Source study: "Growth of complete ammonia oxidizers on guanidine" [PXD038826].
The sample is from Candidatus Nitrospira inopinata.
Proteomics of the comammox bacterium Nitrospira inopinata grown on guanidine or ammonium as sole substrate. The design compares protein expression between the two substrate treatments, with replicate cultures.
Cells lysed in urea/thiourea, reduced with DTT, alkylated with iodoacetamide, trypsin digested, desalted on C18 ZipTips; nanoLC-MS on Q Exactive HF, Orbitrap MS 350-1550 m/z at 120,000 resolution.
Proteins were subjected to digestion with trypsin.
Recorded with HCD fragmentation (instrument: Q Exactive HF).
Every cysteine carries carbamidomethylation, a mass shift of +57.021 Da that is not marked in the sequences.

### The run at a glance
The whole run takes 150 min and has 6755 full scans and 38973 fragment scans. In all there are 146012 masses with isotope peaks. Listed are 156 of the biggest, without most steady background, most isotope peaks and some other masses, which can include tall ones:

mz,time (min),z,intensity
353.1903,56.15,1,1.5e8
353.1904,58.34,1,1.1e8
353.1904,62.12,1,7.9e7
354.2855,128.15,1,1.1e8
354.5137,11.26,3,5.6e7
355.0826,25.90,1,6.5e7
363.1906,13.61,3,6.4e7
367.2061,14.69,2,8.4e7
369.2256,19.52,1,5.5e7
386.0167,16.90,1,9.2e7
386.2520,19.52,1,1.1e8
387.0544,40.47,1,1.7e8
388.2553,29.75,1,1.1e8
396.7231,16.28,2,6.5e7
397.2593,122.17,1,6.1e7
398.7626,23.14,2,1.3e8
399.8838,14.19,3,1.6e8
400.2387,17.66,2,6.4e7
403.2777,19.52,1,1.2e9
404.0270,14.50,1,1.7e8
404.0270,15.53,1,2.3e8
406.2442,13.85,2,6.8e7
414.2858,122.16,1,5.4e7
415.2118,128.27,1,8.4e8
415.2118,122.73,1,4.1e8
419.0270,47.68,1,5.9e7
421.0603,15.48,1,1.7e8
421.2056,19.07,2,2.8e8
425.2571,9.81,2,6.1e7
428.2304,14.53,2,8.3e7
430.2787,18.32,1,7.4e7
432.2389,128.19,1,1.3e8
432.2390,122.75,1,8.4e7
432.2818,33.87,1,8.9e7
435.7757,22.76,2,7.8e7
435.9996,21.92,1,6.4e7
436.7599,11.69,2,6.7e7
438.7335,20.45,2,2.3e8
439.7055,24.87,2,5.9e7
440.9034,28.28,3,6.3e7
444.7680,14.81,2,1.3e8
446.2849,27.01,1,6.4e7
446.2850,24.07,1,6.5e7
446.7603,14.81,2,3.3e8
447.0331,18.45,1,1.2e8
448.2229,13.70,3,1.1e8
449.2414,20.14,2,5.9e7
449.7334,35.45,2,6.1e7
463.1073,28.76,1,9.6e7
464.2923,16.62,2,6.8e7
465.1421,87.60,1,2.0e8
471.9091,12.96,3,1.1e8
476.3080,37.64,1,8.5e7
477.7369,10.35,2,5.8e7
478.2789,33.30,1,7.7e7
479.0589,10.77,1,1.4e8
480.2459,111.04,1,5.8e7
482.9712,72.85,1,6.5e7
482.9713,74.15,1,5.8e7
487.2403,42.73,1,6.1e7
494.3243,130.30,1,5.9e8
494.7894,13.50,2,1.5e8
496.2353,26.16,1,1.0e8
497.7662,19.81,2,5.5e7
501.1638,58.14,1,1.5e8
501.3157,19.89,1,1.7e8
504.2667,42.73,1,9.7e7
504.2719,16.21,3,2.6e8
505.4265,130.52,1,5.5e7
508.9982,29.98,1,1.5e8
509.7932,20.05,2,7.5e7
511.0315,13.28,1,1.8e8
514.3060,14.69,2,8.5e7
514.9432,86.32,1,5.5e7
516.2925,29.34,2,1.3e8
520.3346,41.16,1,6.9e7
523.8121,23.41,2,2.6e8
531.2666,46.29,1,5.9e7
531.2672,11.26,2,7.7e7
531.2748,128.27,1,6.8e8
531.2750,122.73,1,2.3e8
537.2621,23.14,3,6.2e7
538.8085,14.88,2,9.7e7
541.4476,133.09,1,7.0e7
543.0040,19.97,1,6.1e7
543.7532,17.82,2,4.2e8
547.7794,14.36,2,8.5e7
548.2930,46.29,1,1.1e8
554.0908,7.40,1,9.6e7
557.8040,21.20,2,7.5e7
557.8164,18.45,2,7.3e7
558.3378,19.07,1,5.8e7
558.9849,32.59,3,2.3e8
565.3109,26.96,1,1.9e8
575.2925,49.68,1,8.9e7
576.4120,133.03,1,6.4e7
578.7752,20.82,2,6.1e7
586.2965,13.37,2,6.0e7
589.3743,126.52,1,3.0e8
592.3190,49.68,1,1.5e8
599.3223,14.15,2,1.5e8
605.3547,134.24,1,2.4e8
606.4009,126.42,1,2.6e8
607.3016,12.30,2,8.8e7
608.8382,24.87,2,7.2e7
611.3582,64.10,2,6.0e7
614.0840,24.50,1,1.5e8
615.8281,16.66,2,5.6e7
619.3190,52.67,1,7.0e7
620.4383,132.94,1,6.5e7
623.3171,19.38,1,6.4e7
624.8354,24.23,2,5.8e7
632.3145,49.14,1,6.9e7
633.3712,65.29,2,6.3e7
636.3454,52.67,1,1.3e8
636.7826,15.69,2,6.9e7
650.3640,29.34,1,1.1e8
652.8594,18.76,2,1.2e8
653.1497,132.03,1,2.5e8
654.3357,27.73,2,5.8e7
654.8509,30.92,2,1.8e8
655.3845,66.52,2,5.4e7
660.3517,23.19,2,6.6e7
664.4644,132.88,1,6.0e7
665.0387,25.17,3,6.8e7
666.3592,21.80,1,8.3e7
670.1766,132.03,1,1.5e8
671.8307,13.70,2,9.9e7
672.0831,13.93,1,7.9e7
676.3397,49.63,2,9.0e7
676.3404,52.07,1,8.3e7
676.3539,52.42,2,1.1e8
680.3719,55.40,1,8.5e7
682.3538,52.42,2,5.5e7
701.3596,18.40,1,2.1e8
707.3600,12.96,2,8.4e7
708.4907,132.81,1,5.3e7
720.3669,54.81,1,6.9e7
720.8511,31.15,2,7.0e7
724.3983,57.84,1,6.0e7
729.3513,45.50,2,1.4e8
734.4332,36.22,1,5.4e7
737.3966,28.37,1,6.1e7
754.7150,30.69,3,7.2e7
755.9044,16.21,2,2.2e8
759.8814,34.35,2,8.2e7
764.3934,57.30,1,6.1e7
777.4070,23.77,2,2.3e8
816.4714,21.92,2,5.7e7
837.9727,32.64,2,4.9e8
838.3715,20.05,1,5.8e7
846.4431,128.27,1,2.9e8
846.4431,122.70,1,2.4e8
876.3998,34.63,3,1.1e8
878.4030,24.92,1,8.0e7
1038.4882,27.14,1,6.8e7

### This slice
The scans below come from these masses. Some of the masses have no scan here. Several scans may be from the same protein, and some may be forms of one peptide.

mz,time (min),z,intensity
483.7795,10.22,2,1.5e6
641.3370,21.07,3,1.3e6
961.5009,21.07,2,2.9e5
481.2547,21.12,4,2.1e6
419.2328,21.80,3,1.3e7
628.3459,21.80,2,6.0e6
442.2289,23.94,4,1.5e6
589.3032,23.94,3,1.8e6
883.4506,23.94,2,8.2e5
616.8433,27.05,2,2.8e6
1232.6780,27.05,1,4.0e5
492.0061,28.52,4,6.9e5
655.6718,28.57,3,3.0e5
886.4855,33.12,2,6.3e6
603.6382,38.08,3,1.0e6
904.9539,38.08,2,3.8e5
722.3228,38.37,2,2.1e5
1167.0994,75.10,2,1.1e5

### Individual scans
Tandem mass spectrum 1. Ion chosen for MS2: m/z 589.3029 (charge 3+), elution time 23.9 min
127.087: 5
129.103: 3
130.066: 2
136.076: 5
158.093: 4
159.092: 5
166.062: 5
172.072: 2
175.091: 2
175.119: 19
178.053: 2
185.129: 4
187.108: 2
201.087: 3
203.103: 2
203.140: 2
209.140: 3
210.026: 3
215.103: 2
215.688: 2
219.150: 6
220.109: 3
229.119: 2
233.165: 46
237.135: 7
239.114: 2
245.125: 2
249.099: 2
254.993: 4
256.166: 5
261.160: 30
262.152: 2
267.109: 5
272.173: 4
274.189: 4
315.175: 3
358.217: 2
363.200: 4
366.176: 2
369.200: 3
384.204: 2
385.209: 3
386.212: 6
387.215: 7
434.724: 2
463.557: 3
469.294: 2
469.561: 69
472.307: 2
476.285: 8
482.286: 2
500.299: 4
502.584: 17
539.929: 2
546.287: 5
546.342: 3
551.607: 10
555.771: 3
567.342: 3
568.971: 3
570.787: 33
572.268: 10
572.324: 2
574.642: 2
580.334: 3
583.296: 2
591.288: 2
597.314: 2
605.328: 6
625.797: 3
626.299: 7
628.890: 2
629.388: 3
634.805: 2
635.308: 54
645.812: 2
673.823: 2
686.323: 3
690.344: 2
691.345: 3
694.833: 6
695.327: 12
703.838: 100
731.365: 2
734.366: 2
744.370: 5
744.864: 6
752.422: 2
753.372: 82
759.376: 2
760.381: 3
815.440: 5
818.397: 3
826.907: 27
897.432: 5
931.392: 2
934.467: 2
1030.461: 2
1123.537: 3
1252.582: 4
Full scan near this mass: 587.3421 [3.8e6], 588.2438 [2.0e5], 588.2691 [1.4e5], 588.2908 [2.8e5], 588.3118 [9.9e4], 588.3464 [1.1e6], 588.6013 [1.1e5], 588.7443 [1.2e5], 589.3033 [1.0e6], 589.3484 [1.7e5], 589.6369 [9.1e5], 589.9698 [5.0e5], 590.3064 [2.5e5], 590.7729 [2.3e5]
Top hit: LFVHESRYEELTSR, probability 99%
Explained peaks:
mz,ion
136.076,immonium Y
158.093,y1-NH3
175.119,y1
209.140,VH-CO internal
233.165,a2
237.135,VH internal
239.114,HE-CO internal
245.125,y2-NH3
249.099,HE-H2O internal
261.160,b2
262.152,y2
267.109,HE internal
363.200,y3
366.176,VHE internal
384.204,FVH internal
469.561,y11+++
476.285,y4
502.584,y12+++
551.607,y13+++
570.787,y9++
583.296,precursor-H2O+++
605.328,y5
626.299,y10-H2O++
635.308,y10++
645.812,b10++
694.833,y11-H2O++
695.327,y11-NH3++
703.838,y11++
734.366,y6
744.370,b12-NH3++
744.864,y12-NH3++
753.372,y12++
818.397,y13-NH3++
826.907,y13++
897.432,y7
1123.537,y9-NH3
1252.582,y10-NH3

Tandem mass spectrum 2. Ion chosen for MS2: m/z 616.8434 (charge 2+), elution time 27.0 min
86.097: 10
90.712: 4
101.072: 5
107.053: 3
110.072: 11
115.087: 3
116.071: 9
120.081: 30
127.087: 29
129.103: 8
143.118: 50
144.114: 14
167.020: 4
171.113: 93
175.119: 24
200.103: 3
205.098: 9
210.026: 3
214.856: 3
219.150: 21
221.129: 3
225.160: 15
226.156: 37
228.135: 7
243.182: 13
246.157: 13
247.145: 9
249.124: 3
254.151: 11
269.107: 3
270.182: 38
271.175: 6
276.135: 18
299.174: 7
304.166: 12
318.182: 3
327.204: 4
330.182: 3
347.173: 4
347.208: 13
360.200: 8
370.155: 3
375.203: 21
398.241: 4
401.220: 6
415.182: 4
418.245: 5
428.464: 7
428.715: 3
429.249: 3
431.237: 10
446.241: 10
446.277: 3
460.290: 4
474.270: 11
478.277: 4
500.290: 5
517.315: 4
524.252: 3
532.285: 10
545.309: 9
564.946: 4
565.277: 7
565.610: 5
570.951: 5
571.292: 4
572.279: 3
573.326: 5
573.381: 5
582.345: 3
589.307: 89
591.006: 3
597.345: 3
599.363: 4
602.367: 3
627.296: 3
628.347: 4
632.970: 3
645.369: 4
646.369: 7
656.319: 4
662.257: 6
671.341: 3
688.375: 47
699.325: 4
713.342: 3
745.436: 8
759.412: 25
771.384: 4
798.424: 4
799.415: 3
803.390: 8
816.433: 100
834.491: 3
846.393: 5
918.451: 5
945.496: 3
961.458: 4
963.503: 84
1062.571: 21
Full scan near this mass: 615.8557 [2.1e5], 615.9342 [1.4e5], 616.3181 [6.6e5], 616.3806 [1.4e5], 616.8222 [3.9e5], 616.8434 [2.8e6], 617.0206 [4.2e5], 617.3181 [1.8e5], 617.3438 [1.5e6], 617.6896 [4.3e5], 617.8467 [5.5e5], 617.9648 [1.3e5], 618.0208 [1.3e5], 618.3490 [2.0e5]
Top hit: AVVFGAVGTAGQR, probability 99%
Explained peaks:
mz,ion
101.072,immonium Q
120.081,immonium F
143.118,a2
171.113,b2
175.119,y1
205.098,FG internal
219.150,VF-CO internal
228.135,GAV internal
247.145,VF internal
270.182,b3
276.135,FGA internal
304.166,VFG internal
360.200,y3
375.203,VFGA internal
431.237,y4
446.277,a5
474.270,b5
517.315,a6
532.285,y5
545.309,b6
571.292,y6-H2O
572.279,y6-NH3
589.307,y6
688.375,y7
759.412,y8
798.424,y9-H2O
816.433,y9
945.496,y10-H2O
963.503,y10
1062.571,y11

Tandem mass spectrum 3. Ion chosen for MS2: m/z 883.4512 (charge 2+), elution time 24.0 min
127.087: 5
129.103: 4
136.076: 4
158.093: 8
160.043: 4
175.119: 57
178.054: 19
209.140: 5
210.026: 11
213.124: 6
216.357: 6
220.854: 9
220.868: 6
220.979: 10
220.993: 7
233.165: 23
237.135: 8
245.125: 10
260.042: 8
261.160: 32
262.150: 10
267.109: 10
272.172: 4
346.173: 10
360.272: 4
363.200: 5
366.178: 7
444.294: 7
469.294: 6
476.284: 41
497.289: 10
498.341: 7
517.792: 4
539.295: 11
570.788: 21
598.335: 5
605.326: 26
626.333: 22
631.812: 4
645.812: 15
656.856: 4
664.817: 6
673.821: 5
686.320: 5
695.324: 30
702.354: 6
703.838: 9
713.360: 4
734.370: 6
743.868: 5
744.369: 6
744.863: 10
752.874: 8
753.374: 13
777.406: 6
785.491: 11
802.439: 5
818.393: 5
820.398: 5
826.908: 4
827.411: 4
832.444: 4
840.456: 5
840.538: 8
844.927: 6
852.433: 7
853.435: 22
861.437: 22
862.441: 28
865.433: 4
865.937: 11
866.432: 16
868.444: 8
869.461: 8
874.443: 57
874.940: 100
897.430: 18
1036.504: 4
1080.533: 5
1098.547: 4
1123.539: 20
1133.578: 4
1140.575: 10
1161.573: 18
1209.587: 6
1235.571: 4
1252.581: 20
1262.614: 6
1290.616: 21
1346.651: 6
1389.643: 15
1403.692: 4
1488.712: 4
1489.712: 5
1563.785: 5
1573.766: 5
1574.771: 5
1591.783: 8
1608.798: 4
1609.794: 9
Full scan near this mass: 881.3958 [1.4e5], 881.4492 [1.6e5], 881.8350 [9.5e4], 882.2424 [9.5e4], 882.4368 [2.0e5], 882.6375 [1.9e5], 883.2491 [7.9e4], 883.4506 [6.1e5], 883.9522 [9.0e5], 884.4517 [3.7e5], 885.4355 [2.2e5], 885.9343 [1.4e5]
The same neutral mass as scan 1, at another charge and at about the same time. Recurring here: that scan's y4, y5, y6, y7, y9++, y11++, y12++ and y13++.
Top hit: LFVHESRYEELTSR, probability 99%
Explained peaks:
mz,ion
136.076,immonium Y
158.093,y1-NH3
175.119,y1
209.140,VH-CO internal
233.165,a2
237.135,VH internal
245.125,y2-NH3
261.160,b2
262.150,y2
267.109,HE internal
346.173,y3-NH3
363.200,y3
366.178,VHE internal
469.294,a4
476.284,y4
497.289,b4
570.788,y9++
598.335,a5
605.326,y5
626.333,b5
645.812,b10++
695.324,y11-NH3++
702.354,b11++
703.838,y11++
713.360,b6
734.370,y6
743.868,b12-H2O++
744.369,b12-NH3++
744.863,y12-NH3++
752.874,b12++
753.374,y12++
818.393,y13-NH3++
826.908,y13++
827.411,y13++ M+1
852.433,b7-NH3
869.461,b7
874.443,precursor-H2O++
874.940,precursor-NH3++
897.430,y7
1036.504,y8-NH3
1123.539,y9-NH3
1133.578,a9
1140.575,y9
1161.573,b9
1252.581,y10-NH3
1262.614,a10
1290.616,b10
1389.643,y11-NH3
1403.692,b11
1488.712,y12-NH3
1489.712,y12-NH3 M+1
1563.785,a13
1573.766,b13-H2O
1574.771,b13-H2O M+1
1591.783,b13

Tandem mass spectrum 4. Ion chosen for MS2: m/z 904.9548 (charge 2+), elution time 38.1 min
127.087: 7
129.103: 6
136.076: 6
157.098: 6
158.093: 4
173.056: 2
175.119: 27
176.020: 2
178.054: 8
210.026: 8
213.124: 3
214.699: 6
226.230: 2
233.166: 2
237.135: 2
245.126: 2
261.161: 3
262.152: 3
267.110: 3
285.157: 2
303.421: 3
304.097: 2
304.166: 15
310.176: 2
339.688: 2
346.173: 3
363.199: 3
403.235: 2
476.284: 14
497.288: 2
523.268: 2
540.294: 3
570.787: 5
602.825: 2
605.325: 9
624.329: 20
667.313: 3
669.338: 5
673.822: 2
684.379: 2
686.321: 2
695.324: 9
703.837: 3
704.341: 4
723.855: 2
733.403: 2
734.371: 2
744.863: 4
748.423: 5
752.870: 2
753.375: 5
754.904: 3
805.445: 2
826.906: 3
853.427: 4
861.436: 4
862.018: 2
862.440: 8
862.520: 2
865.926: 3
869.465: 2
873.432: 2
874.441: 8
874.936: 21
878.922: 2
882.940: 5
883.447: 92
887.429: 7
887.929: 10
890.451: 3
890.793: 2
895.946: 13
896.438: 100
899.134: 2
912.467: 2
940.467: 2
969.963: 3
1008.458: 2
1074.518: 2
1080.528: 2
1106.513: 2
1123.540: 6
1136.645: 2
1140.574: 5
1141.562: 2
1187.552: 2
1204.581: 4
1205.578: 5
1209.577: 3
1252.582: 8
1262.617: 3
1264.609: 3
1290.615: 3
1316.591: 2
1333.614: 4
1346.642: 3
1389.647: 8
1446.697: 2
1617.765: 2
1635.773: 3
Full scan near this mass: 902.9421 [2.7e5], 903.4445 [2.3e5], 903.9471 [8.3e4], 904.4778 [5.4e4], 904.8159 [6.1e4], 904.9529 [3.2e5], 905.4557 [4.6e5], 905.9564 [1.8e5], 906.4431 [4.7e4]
Against scan 3, the neutral mass is about 43.01 Da heavier. Recurring here: scan 3's y4, y5, y6, y9, y9++, y11++, y12++ and y13++. Shifted by that mass: that scan's b2 to 304.166, b4 to 540.294, b5 to 669.338, b7 to 912.467, b9 to 1204.581.
Top hit: (+43.01)-LFVHESRYEELTSR, probability 85%
Explained peaks:
mz,ion
129.103,a1
136.076,immonium Y
157.098,b1
158.093,y1-NH3
175.119,y1
237.135,VH internal
245.126,y2-NH3
262.152,y2
267.110,HE internal
304.166,b2
346.173,y3-NH3
363.199,y3
403.235,b3
476.284,y4
540.294,b4
570.787,y9++
605.325,y5
667.313,b10++
669.338,b5
695.324,y11-NH3++
703.837,y11++
704.341,y11++ M+1
723.855,b11++
734.371,y6
744.863,y12-NH3++
753.375,y12++
826.906,y13++
895.946,precursor-H2O++
896.438,precursor-NH3++
912.467,b7
1123.540,y9-NH3
1140.574,y9
1187.552,b9-NH3
1204.581,b9
1205.578,b9 M+1
1252.582,y10-NH3
1316.591,b10-NH3
1333.614,b10
1389.647,y11-NH3
1446.697,b11
1617.765,b13-NH3
1635.773,y13-NH3

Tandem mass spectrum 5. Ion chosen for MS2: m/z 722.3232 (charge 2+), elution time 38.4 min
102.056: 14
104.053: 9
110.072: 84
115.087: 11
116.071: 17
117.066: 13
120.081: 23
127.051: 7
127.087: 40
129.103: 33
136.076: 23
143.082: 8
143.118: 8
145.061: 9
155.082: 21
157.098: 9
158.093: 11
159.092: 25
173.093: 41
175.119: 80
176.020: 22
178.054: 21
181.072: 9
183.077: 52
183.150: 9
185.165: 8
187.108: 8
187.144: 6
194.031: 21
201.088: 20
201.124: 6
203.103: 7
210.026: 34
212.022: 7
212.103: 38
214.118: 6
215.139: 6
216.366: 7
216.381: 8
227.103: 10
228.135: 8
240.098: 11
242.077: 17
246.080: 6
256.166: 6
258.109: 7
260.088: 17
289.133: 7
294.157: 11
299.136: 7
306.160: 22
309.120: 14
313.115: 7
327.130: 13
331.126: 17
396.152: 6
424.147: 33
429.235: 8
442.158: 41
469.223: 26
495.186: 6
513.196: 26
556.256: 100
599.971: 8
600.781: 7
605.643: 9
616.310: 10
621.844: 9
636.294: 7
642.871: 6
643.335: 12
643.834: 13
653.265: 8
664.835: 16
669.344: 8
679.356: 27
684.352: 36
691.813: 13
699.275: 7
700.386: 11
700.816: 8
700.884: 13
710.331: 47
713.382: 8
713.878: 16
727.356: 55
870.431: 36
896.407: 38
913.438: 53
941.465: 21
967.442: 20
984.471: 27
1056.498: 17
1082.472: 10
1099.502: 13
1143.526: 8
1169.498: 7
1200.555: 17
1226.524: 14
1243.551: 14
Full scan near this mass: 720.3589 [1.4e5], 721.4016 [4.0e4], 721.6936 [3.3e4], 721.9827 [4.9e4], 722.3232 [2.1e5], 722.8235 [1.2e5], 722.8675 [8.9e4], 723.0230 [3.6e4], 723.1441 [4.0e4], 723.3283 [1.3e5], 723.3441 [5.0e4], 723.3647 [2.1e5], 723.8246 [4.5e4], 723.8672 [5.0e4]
Top hit: EAGSDAWK(+43.01)SYMR, probability 90%
Explained peaks:
mz,ion
102.056,a1
104.053,immonium M
117.066,GS-CO internal
127.051,GS-H2O internal
136.076,immonium Y
145.061,GS internal
158.093,y1-NH3
159.092,immonium W
173.093,a2
175.119,y1
183.077,b2-H2O
201.088,b2
240.098,b3-H2O
242.077,GSD-H2O internal
258.109,b3
260.088,GSD internal
289.133,y2-NH3
306.160,y2
327.130,b4-H2O
331.126,AGSD internal
442.158,b5-H2O
469.223,y3
513.196,b6-H2O
556.256,y4
699.275,b7-H2O
710.331,y5-NH3
727.356,y5
896.407,y6-NH3
913.438,y6
967.442,y7-NH3
984.471,y7
1082.472,y8-NH3
1099.502,y8
1169.498,y9-NH3
1226.524,y10-NH3
1243.551,y10

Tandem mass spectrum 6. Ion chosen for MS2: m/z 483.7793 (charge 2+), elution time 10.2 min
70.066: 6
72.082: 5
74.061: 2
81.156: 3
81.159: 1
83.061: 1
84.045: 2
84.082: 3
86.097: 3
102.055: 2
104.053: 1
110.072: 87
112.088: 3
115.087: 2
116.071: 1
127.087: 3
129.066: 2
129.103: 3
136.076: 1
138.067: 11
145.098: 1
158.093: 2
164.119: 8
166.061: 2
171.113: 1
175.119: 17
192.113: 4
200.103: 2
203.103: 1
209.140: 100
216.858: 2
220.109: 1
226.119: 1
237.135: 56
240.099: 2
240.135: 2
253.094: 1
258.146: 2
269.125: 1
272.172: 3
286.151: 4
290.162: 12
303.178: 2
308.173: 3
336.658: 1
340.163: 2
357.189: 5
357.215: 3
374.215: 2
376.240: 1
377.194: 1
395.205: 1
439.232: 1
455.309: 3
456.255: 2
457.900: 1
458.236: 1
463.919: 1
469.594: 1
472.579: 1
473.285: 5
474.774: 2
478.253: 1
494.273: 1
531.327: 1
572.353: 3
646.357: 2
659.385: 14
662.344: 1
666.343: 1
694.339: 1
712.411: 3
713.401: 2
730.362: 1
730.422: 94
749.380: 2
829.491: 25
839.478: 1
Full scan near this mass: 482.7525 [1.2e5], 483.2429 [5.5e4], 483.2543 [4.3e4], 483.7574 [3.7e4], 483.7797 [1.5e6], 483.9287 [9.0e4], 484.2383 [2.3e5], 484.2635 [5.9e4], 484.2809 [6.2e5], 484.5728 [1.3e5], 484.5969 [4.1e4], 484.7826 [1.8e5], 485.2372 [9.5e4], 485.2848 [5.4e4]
Top hit: HVASVVAQR, probability 99%
Explained peaks:
mz,ion
72.082,immonium V
84.045,immonium Q-NH3
110.072,immonium H
112.088,immonium R-NH3
158.093,y1-NH3
171.113,VA internal
175.119,y1
200.103,AQ internal
209.140,a2
237.135,b2
240.135,VAS-H2O internal
258.146,VAS internal
286.151,y2-NH3
290.162,b3-H2O
303.178,y2
308.173,b3
357.189,y3-NH3
357.215,VASV internal
374.215,y3
377.194,b4-H2O
395.205,b4
456.255,y4-NH3
473.285,y4
474.774,precursor-H2O++
494.273,b5
572.353,y5
659.385,y6
712.411,y7-H2O
713.401,y7-NH3
730.422,y7
829.491,y8

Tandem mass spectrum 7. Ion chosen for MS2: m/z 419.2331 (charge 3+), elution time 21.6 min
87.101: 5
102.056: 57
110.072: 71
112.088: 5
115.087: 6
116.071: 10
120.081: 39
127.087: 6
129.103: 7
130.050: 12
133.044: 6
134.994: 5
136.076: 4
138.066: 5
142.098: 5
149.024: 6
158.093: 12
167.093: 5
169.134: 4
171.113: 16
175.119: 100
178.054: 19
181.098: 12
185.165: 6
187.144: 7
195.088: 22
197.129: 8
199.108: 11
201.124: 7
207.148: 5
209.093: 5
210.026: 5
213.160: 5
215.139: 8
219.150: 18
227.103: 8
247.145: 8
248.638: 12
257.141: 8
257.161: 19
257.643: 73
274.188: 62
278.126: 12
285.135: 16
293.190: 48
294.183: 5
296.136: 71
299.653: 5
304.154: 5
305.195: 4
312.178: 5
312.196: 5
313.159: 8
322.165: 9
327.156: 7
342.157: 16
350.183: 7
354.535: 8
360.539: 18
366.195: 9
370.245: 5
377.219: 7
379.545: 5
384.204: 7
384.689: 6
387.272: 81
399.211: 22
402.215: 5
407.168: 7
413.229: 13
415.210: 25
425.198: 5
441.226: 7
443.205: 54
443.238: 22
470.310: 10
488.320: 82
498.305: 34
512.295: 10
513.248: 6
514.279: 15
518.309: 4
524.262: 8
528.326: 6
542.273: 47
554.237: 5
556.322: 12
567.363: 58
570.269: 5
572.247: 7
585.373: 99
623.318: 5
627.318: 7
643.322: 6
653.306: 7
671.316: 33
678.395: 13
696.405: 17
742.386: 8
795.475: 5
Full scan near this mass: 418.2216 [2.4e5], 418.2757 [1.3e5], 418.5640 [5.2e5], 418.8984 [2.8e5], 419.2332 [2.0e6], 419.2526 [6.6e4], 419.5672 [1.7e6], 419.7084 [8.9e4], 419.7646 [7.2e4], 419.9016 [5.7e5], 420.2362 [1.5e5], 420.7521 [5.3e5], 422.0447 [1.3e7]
Top hit: TGHFVEPTIVR, probability 99%
Explained peaks:
mz,ion
102.056,immonium E
110.072,immonium H
112.088,immonium R-NH3
120.081,immonium F
158.093,y1-NH3
167.093,GH-CO internal
171.113,PT-CO internal
175.119,y1
181.098,PT-H2O internal
185.165,IV-CO internal
187.144,TI-CO internal
195.088,GH internal
197.129,TI-H2O internal
199.108,PT internal
209.093,EP-H2O internal
213.160,IV internal
215.139,TI internal
219.150,FV-CO internal
227.103,EP internal
247.145,FV internal
257.141,HF-CO internal
257.161,y2-NH3
274.188,y2
278.126,b3-H2O
285.135,HF internal
293.190,y5++
296.136,b3
327.156,b6-H2O++
342.157,GHF internal
370.245,y3-NH3
384.204,HFV internal
384.689,b7++
387.272,y3
413.229,precursor-H2O+++
415.210,a4
425.198,b4-H2O
441.226,GHFV internal
443.205,b4
470.310,y4-H2O
488.320,y4
513.248,HFVE internal
514.279,a5
524.262,b5-H2O
542.273,b5
567.363,y5-H2O
585.373,y5
643.322,a6
653.306,b6-H2O
671.316,b6
696.405,y6-H2O
795.475,y7-H2O

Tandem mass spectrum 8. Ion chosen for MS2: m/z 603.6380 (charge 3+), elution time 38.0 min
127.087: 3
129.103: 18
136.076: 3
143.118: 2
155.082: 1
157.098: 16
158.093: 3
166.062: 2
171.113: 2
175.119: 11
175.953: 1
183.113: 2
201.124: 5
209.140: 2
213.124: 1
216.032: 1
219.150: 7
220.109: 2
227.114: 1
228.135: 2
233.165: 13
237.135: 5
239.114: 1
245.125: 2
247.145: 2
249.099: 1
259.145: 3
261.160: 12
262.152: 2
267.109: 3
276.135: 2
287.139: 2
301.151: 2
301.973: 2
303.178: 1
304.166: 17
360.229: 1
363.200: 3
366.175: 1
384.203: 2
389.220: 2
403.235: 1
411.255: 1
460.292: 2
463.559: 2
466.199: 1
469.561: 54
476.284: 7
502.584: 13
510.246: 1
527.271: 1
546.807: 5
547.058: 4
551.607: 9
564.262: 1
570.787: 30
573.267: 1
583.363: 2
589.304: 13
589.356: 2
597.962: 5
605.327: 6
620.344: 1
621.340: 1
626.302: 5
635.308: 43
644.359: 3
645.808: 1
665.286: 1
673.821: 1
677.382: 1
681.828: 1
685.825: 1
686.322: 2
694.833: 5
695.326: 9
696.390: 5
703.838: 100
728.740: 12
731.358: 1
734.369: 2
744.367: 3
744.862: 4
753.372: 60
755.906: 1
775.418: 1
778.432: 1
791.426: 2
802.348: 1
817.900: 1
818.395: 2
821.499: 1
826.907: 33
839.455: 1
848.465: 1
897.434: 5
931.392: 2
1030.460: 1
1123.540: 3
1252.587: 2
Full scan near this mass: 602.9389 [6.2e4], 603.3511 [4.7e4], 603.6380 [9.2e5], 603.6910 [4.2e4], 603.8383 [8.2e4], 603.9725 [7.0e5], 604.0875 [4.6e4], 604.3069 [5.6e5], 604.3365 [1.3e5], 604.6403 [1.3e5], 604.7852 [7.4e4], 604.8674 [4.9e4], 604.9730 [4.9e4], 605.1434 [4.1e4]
Same neutral mass as scan 4, at another charge and at about the same time. The peaks in common include that scan's y3, y4, y5, y6, y9++, y11++, y12++ and y13++.
Top hit: (+43.01)-LFVHESRYEELTSR, probability 85%
Explained peaks:
mz,ion
129.103,a1
136.076,immonium Y
157.098,b1
158.093,y1-NH3
175.119,y1
209.140,VH-CO internal
219.150,FV-CO internal
237.135,VH internal
239.114,HE-CO internal
245.125,y2-NH3
247.145,FV internal
249.099,HE-H2O internal
262.152,y2
267.109,HE internal
304.166,b2
363.200,y3
366.175,VHE internal
384.203,FVH internal
403.235,b3
469.561,y11+++
476.284,y4
502.584,y12+++
510.246,HESR internal
527.271,y8++
551.607,y13+++
570.787,y9++
597.962,precursor-NH3+++
605.327,y5
626.302,y10-H2O++
635.308,y10++
694.833,y11-H2O++
695.326,y11-NH3++
703.838,y11++
734.369,y6
744.367,y12-H2O++
744.862,y12-NH3++
753.372,y12++
817.900,b13++
818.395,y13-NH3++
826.907,y13++
897.434,y7
1123.540,y9-NH3
1252.587,y10-NH3

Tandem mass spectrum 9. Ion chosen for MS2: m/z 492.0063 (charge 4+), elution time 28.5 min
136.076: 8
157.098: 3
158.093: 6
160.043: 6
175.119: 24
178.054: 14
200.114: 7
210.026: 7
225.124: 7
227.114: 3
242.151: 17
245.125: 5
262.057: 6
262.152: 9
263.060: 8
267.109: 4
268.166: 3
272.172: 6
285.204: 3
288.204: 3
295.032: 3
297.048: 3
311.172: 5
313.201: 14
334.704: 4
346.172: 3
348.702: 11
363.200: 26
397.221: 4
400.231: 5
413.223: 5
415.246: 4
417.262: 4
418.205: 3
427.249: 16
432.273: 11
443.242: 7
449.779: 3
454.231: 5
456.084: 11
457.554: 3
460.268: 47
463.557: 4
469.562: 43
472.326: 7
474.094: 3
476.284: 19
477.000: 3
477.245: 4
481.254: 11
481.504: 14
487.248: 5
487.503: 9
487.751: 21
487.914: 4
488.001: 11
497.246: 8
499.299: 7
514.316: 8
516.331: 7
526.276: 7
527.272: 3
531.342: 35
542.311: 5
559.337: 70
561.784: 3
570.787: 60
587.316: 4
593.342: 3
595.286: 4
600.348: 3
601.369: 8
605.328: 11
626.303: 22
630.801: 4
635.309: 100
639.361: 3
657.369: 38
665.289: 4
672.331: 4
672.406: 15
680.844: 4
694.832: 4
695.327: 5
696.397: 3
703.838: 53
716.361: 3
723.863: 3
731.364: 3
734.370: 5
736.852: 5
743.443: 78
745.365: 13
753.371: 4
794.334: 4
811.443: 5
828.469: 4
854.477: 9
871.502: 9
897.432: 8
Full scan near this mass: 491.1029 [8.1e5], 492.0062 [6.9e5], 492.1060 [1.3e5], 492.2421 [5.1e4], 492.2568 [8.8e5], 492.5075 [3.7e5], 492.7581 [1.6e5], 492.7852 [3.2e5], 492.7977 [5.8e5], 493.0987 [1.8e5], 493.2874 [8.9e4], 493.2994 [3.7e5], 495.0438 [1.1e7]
Compared with scan 4, the neutral mass is about 156.10 Da heavier. Shared peaks include scan 4's y2, y3, y4, y5, y6, y9++, y11++ and y12++. Moved by the same mass, divided by the ion's charge: that scan's b1 to 313.201 (b2 here), b2 to 460.268 (b3 here), b3 to 559.337 (b4 here), b4 to 696.397 (b5 here), b10++ to 745.365 (b11++ here).
Top hit: (+43.01)-RLFVHESRYEELTSR, probability 85%
Explained peaks:
mz,ion
136.076,immonium Y
158.093,y1-NH3
175.119,y1
200.114,b1
245.125,y2-NH3
262.152,y2
267.109,HE internal
285.204,a2
313.201,b2
346.172,y3-NH3
348.702,b5++
363.200,y3
413.223,b6++
432.273,a3
443.242,b3-NH3
454.231,b10+++
460.268,b3
469.562,y11+++
476.284,y4
487.503,precursor-H2O++++
487.751,precursor-NH3++++
488.001,precursor-NH3++++ M+1
497.246,b11+++
526.276,b8-NH3++
527.272,y8++
531.342,a4
542.311,b4-NH3
559.337,b4
561.784,y9-H2O++
570.787,y9++
587.316,y5-H2O
605.328,y5
626.303,y10-H2O++
635.309,y10++
672.331,b10-NH3++
680.844,b10++
694.832,y11-H2O++
695.327,y11-NH3++
696.397,b5
703.838,y11++
716.361,y6-H2O
734.370,y6
736.852,b11-NH3++
745.365,b11++
753.371,y12++
897.432,y7

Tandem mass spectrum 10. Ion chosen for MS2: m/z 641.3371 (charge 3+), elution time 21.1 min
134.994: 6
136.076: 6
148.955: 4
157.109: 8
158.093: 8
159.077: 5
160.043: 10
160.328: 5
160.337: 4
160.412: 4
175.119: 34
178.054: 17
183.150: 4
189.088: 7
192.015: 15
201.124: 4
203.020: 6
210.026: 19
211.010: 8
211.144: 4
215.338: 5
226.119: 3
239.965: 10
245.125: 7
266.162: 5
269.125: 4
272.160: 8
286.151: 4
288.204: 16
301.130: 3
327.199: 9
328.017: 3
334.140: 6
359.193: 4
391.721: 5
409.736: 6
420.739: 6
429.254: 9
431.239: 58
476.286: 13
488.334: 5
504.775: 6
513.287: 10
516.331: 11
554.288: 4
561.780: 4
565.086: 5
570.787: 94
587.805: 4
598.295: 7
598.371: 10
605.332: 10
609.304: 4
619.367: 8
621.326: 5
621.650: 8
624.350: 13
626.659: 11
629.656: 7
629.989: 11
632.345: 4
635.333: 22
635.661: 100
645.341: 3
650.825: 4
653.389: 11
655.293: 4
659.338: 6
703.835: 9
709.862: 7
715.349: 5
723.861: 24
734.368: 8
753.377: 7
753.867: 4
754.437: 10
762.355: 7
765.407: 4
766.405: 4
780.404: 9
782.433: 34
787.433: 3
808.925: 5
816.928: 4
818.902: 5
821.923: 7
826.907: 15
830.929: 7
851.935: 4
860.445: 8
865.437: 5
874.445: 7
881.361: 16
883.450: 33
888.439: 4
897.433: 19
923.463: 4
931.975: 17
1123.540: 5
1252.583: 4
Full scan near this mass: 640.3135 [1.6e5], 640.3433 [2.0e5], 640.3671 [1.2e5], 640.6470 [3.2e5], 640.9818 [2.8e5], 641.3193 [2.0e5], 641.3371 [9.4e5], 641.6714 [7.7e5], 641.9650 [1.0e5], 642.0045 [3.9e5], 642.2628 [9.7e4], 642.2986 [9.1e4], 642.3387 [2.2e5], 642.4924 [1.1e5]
Relative to scan 9, the neutral mass is about 43.01 Da lighter. Recurring here: that scan's y1, y4, y5, y6, y7, y9++, y11++ and y12++. Shifted by that mass, divided by the ion's charge: scan 9's b4 to 516.331, b5 to 653.389, b5++ to 327.199, b6++ to 391.721, b10++ to 659.338.
Top hit: RLFVHESRYEELTSR, probability 99%
Explained peaks:
mz,ion
136.076,immonium Y
157.109,y1-H2O
158.093,y1-NH3
175.119,y1
189.088,TS internal
245.125,y2-NH3
327.199,b5++
391.721,b6++
476.286,y4
488.334,a4
504.775,b8-NH3++
513.287,b8++
516.331,b4
561.780,y9-H2O++
570.787,y9++
605.332,y5
635.333,precursor-H2O+++
635.661,precursor-NH3+++
650.825,b10-NH3++
653.389,b5
659.338,b10++
703.835,y11++
715.349,b11-NH3++
723.861,b11++
734.368,y6
753.377,y12++
754.437,a6
765.407,b6-NH3
780.404,b12++
782.433,b6
821.923,b13-H2O++
826.907,y13++
830.929,b13++
865.437,b14-H2O++
874.445,b14++
883.450,y14++
897.433,y7
1123.540,y9-NH3
1252.583,y10-NH3

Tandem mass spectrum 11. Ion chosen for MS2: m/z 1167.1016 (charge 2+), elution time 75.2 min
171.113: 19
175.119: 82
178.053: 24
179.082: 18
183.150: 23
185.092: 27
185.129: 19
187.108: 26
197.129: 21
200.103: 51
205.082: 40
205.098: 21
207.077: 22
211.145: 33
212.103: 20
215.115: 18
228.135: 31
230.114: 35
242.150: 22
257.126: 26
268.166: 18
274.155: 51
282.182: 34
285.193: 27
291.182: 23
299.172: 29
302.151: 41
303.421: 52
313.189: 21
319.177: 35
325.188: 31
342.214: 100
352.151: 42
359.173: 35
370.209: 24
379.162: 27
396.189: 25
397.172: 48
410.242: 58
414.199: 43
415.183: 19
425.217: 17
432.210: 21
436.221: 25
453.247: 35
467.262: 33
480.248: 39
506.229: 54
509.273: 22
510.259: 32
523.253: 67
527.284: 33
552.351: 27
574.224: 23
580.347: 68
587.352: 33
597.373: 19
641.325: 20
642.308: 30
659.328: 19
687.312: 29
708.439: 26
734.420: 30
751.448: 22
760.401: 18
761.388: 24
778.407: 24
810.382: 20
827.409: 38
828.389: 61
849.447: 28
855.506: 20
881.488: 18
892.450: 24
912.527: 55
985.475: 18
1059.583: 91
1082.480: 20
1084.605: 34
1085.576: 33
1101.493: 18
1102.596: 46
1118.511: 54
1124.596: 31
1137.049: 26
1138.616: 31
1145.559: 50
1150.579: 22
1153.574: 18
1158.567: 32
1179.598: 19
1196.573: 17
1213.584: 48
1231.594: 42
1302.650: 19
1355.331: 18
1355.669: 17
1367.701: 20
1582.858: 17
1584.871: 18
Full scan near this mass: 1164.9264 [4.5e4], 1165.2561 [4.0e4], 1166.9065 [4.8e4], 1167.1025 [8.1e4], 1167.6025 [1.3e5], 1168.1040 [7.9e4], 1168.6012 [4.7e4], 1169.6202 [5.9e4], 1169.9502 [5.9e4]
Top hit: QTTTINWSADLPLAQGIK(+43.01)FGE, probability 30%
Explained peaks:
mz,ion
205.082,y2
212.103,b2-H2O
230.114,b2
257.126,AQG internal
282.182,PLA internal
299.172,QGI internal
313.189,LAQ internal
342.214,GIK(+43.01) internal
352.151,y3
370.209,LAQG internal
410.242,PLAQ internal
414.199,b4-H2O
415.183,b4-NH3
432.210,b4
467.262,PLAQG internal
506.229,y4-NH3
523.253,y4
527.284,b5-H2O
580.347,PLAQGI internal
641.325,b6-H2O
642.308,b6-NH3
827.409,b7-H2O
828.389,b7-NH3
892.450,y8
985.475,b9-H2O
1085.576,y10-NH3
1101.493,b10-NH3
1102.596,y10
1118.511,b10
1213.584,b11-H2O
1231.594,b11

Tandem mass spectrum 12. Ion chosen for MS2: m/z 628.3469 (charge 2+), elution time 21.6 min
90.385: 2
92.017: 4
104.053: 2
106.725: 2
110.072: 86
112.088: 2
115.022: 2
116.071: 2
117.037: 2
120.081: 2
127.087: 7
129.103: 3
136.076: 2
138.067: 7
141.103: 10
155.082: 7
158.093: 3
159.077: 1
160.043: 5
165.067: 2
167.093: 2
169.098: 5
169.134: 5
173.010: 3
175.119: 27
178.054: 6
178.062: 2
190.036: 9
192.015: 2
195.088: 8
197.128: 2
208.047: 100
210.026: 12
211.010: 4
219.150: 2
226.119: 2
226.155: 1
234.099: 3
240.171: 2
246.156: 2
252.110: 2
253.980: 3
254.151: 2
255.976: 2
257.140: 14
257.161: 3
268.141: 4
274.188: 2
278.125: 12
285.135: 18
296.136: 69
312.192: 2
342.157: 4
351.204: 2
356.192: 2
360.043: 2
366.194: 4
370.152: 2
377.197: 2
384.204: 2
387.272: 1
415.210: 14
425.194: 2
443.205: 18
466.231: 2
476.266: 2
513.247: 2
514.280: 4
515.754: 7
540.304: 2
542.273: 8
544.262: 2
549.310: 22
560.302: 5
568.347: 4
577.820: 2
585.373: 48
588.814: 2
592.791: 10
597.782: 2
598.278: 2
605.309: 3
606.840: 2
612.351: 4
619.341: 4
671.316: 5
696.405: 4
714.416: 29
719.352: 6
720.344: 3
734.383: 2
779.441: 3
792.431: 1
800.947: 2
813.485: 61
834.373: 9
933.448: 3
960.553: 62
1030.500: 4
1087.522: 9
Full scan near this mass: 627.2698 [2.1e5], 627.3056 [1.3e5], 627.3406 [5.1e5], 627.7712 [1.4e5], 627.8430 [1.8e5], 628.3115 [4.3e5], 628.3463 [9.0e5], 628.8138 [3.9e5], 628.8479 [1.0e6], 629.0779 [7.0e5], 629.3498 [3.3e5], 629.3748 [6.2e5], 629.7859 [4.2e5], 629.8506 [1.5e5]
Same neutral mass as scan 7, in a different charge state and at about the same time. Shared peaks include scan 7's b3, b4, b5, b6, y1, y2, y3 and y5.
Top hit: TGHFVEPTIVR, probability 99%
Explained peaks:
mz,ion
110.072,immonium H
112.088,immonium R-NH3
120.081,immonium F
158.093,y1-NH3
159.077,b2
167.093,GH-CO internal
175.119,y1
195.088,GH internal
257.140,HF-CO internal
257.161,y2-NH3
268.141,a3
274.188,y2
278.125,b3-H2O
285.135,HF internal
296.136,b3
312.192,PTI internal
342.157,GHF internal
384.204,HFV internal
387.272,y3
415.210,a4
425.194,b4-H2O
443.205,b4
513.247,HFVE internal
514.280,a5
540.304,y9-H2O++
542.273,b5
549.310,y9++
568.347,y5-NH3
577.820,y10++
585.373,y5
619.341,precursor-H2O++
671.316,b6
696.405,y6-H2O
714.416,y6
813.485,y7
960.553,y8

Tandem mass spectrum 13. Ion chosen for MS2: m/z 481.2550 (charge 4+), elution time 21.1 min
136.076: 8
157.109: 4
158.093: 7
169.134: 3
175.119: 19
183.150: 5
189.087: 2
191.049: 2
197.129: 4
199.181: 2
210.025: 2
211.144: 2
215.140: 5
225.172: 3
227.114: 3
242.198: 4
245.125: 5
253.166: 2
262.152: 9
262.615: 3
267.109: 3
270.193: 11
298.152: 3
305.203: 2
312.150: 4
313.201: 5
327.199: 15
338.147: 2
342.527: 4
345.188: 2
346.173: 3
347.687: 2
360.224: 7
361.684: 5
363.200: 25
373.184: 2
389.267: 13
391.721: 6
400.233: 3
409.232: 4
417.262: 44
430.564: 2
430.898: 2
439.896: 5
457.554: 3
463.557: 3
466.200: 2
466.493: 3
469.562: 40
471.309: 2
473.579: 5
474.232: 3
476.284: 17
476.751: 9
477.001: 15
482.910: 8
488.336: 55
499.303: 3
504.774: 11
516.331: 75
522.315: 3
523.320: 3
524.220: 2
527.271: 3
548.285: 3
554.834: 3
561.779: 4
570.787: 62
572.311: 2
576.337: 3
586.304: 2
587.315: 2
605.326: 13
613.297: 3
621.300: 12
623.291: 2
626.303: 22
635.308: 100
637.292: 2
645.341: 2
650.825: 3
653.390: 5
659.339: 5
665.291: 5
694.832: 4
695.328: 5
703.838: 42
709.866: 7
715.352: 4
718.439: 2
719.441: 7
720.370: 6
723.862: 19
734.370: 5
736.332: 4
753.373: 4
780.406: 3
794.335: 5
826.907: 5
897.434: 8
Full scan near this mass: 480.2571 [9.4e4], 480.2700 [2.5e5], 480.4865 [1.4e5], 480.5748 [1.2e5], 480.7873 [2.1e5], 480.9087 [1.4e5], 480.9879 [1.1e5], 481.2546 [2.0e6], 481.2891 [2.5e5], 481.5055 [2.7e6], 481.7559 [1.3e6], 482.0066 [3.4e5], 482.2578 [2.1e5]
The same neutral mass as scan 10, in a different charge state and at about the same time. The peaks in common include that scan's y4, y5, y6, y7, y9++, y11++, y12++ and y13++.
Top hit: RLFVHESRYEELTSR, probability 99%
Explained peaks:
mz,ion
136.076,immonium Y
157.109,y1-H2O
158.093,y1-NH3
175.119,y1
189.087,TS internal
197.129,LT-H2O internal
215.140,LT internal
242.198,a2
245.125,y2-NH3
253.166,b2-NH3
262.152,y2
267.109,HE internal
270.193,b2
327.199,b5++
342.527,b8+++
345.188,y3-H2O
346.173,y3-NH3
363.200,y3
373.184,ESR internal
389.267,a3
391.721,b6++
400.233,b3-NH3
417.262,b3
439.896,b10+++
469.562,y11+++
476.284,y4
476.751,precursor-H2O++++
477.001,precursor-NH3++++
482.910,b11+++
488.336,a4
499.303,b4-NH3
504.774,b8-NH3++
516.331,b4
527.271,y8++
561.779,y9-H2O++
570.787,y9++
586.304,b9-NH3++
587.315,y5-H2O
605.326,y5
626.303,y10-H2O++
635.308,y10++
650.825,b10-NH3++
653.390,b5
659.339,b10++
694.832,y11-H2O++
695.328,y11-NH3++
703.838,y11++
715.352,b11-NH3++
723.862,b11++
734.370,y6
753.373,y12++
780.406,b12++
826.907,y13++
897.434,y7

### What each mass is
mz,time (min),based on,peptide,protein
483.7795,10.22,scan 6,HVASVVAQR,aldehyde dehydrogenase (NAD(+)) (A0A0S4KWV5)
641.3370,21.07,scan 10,RLFVHESRYEELTSR,aldehyde dehydrogenase (NAD(+)) (A0A0S4KWV5)
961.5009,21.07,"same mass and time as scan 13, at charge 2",RLFVHESRYEELTSR,aldehyde dehydrogenase (NAD(+)) (A0A0S4KWV5)
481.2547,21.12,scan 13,RLFVHESRYEELTSR,aldehyde dehydrogenase (NAD(+)) (A0A0S4KWV5)
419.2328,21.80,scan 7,TGHFVEPTIVR,aldehyde dehydrogenase (NAD(+)) (A0A0S4KWV5)
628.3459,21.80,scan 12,TGHFVEPTIVR,aldehyde dehydrogenase (NAD(+)) (A0A0S4KWV5)
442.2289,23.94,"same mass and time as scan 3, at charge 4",LFVHESRYEELTSR,aldehyde dehydrogenase (NAD(+)) (A0A0S4KWV5)
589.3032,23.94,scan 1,LFVHESRYEELTSR,aldehyde dehydrogenase (NAD(+)) (A0A0S4KWV5)
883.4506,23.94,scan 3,LFVHESRYEELTSR,aldehyde dehydrogenase (NAD(+)) (A0A0S4KWV5)
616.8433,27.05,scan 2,AVVFGAVGTAGQR,aldehyde dehydrogenase (NAD(+)) (A0A0S4KWV5)
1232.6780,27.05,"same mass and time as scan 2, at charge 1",AVVFGAVGTAGQR,aldehyde dehydrogenase (NAD(+)) (A0A0S4KWV5)
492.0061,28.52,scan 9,(+43.01)-RLFVHESRYEELTSR,aldehyde dehydrogenase (NAD(+)) (A0A0S4KWV5)
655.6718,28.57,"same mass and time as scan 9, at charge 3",(+43.01)-RLFVHESRYEELTSR,aldehyde dehydrogenase (NAD(+)) (A0A0S4KWV5)
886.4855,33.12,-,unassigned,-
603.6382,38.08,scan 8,(+43.01)-LFVHESRYEELTSR,aldehyde dehydrogenase (NAD(+)) (A0A0S4KWV5)
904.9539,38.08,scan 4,(+43.01)-LFVHESRYEELTSR,aldehyde dehydrogenase (NAD(+)) (A0A0S4KWV5)
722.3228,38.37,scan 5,EAGSDAWK(+43.01)SYMR,aldehyde dehydrogenase (NAD(+)) (A0A0S4KWV5)
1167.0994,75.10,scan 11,QTTTINWSADLPLAQGIK(+43.01)FGE (only a guess),"aldehyde dehydrogenase (NAD(+)) (A0A0S4KWV5), if the peptide is right"

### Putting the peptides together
- Scans 1, 2, 3, 4, 5, 6, 7, 8, 9, 10, 12 and 13: 6 peptides of aldehyde dehydrogenase (NAD(+)) (NITINOP_2690, A0A0S4KWV5, Candidatus Nitrospira). These scans cover residues 251-259, 287-299, 305-319, 375-385 and 476-487 of its 509 residues. Scan 11 may belong here too.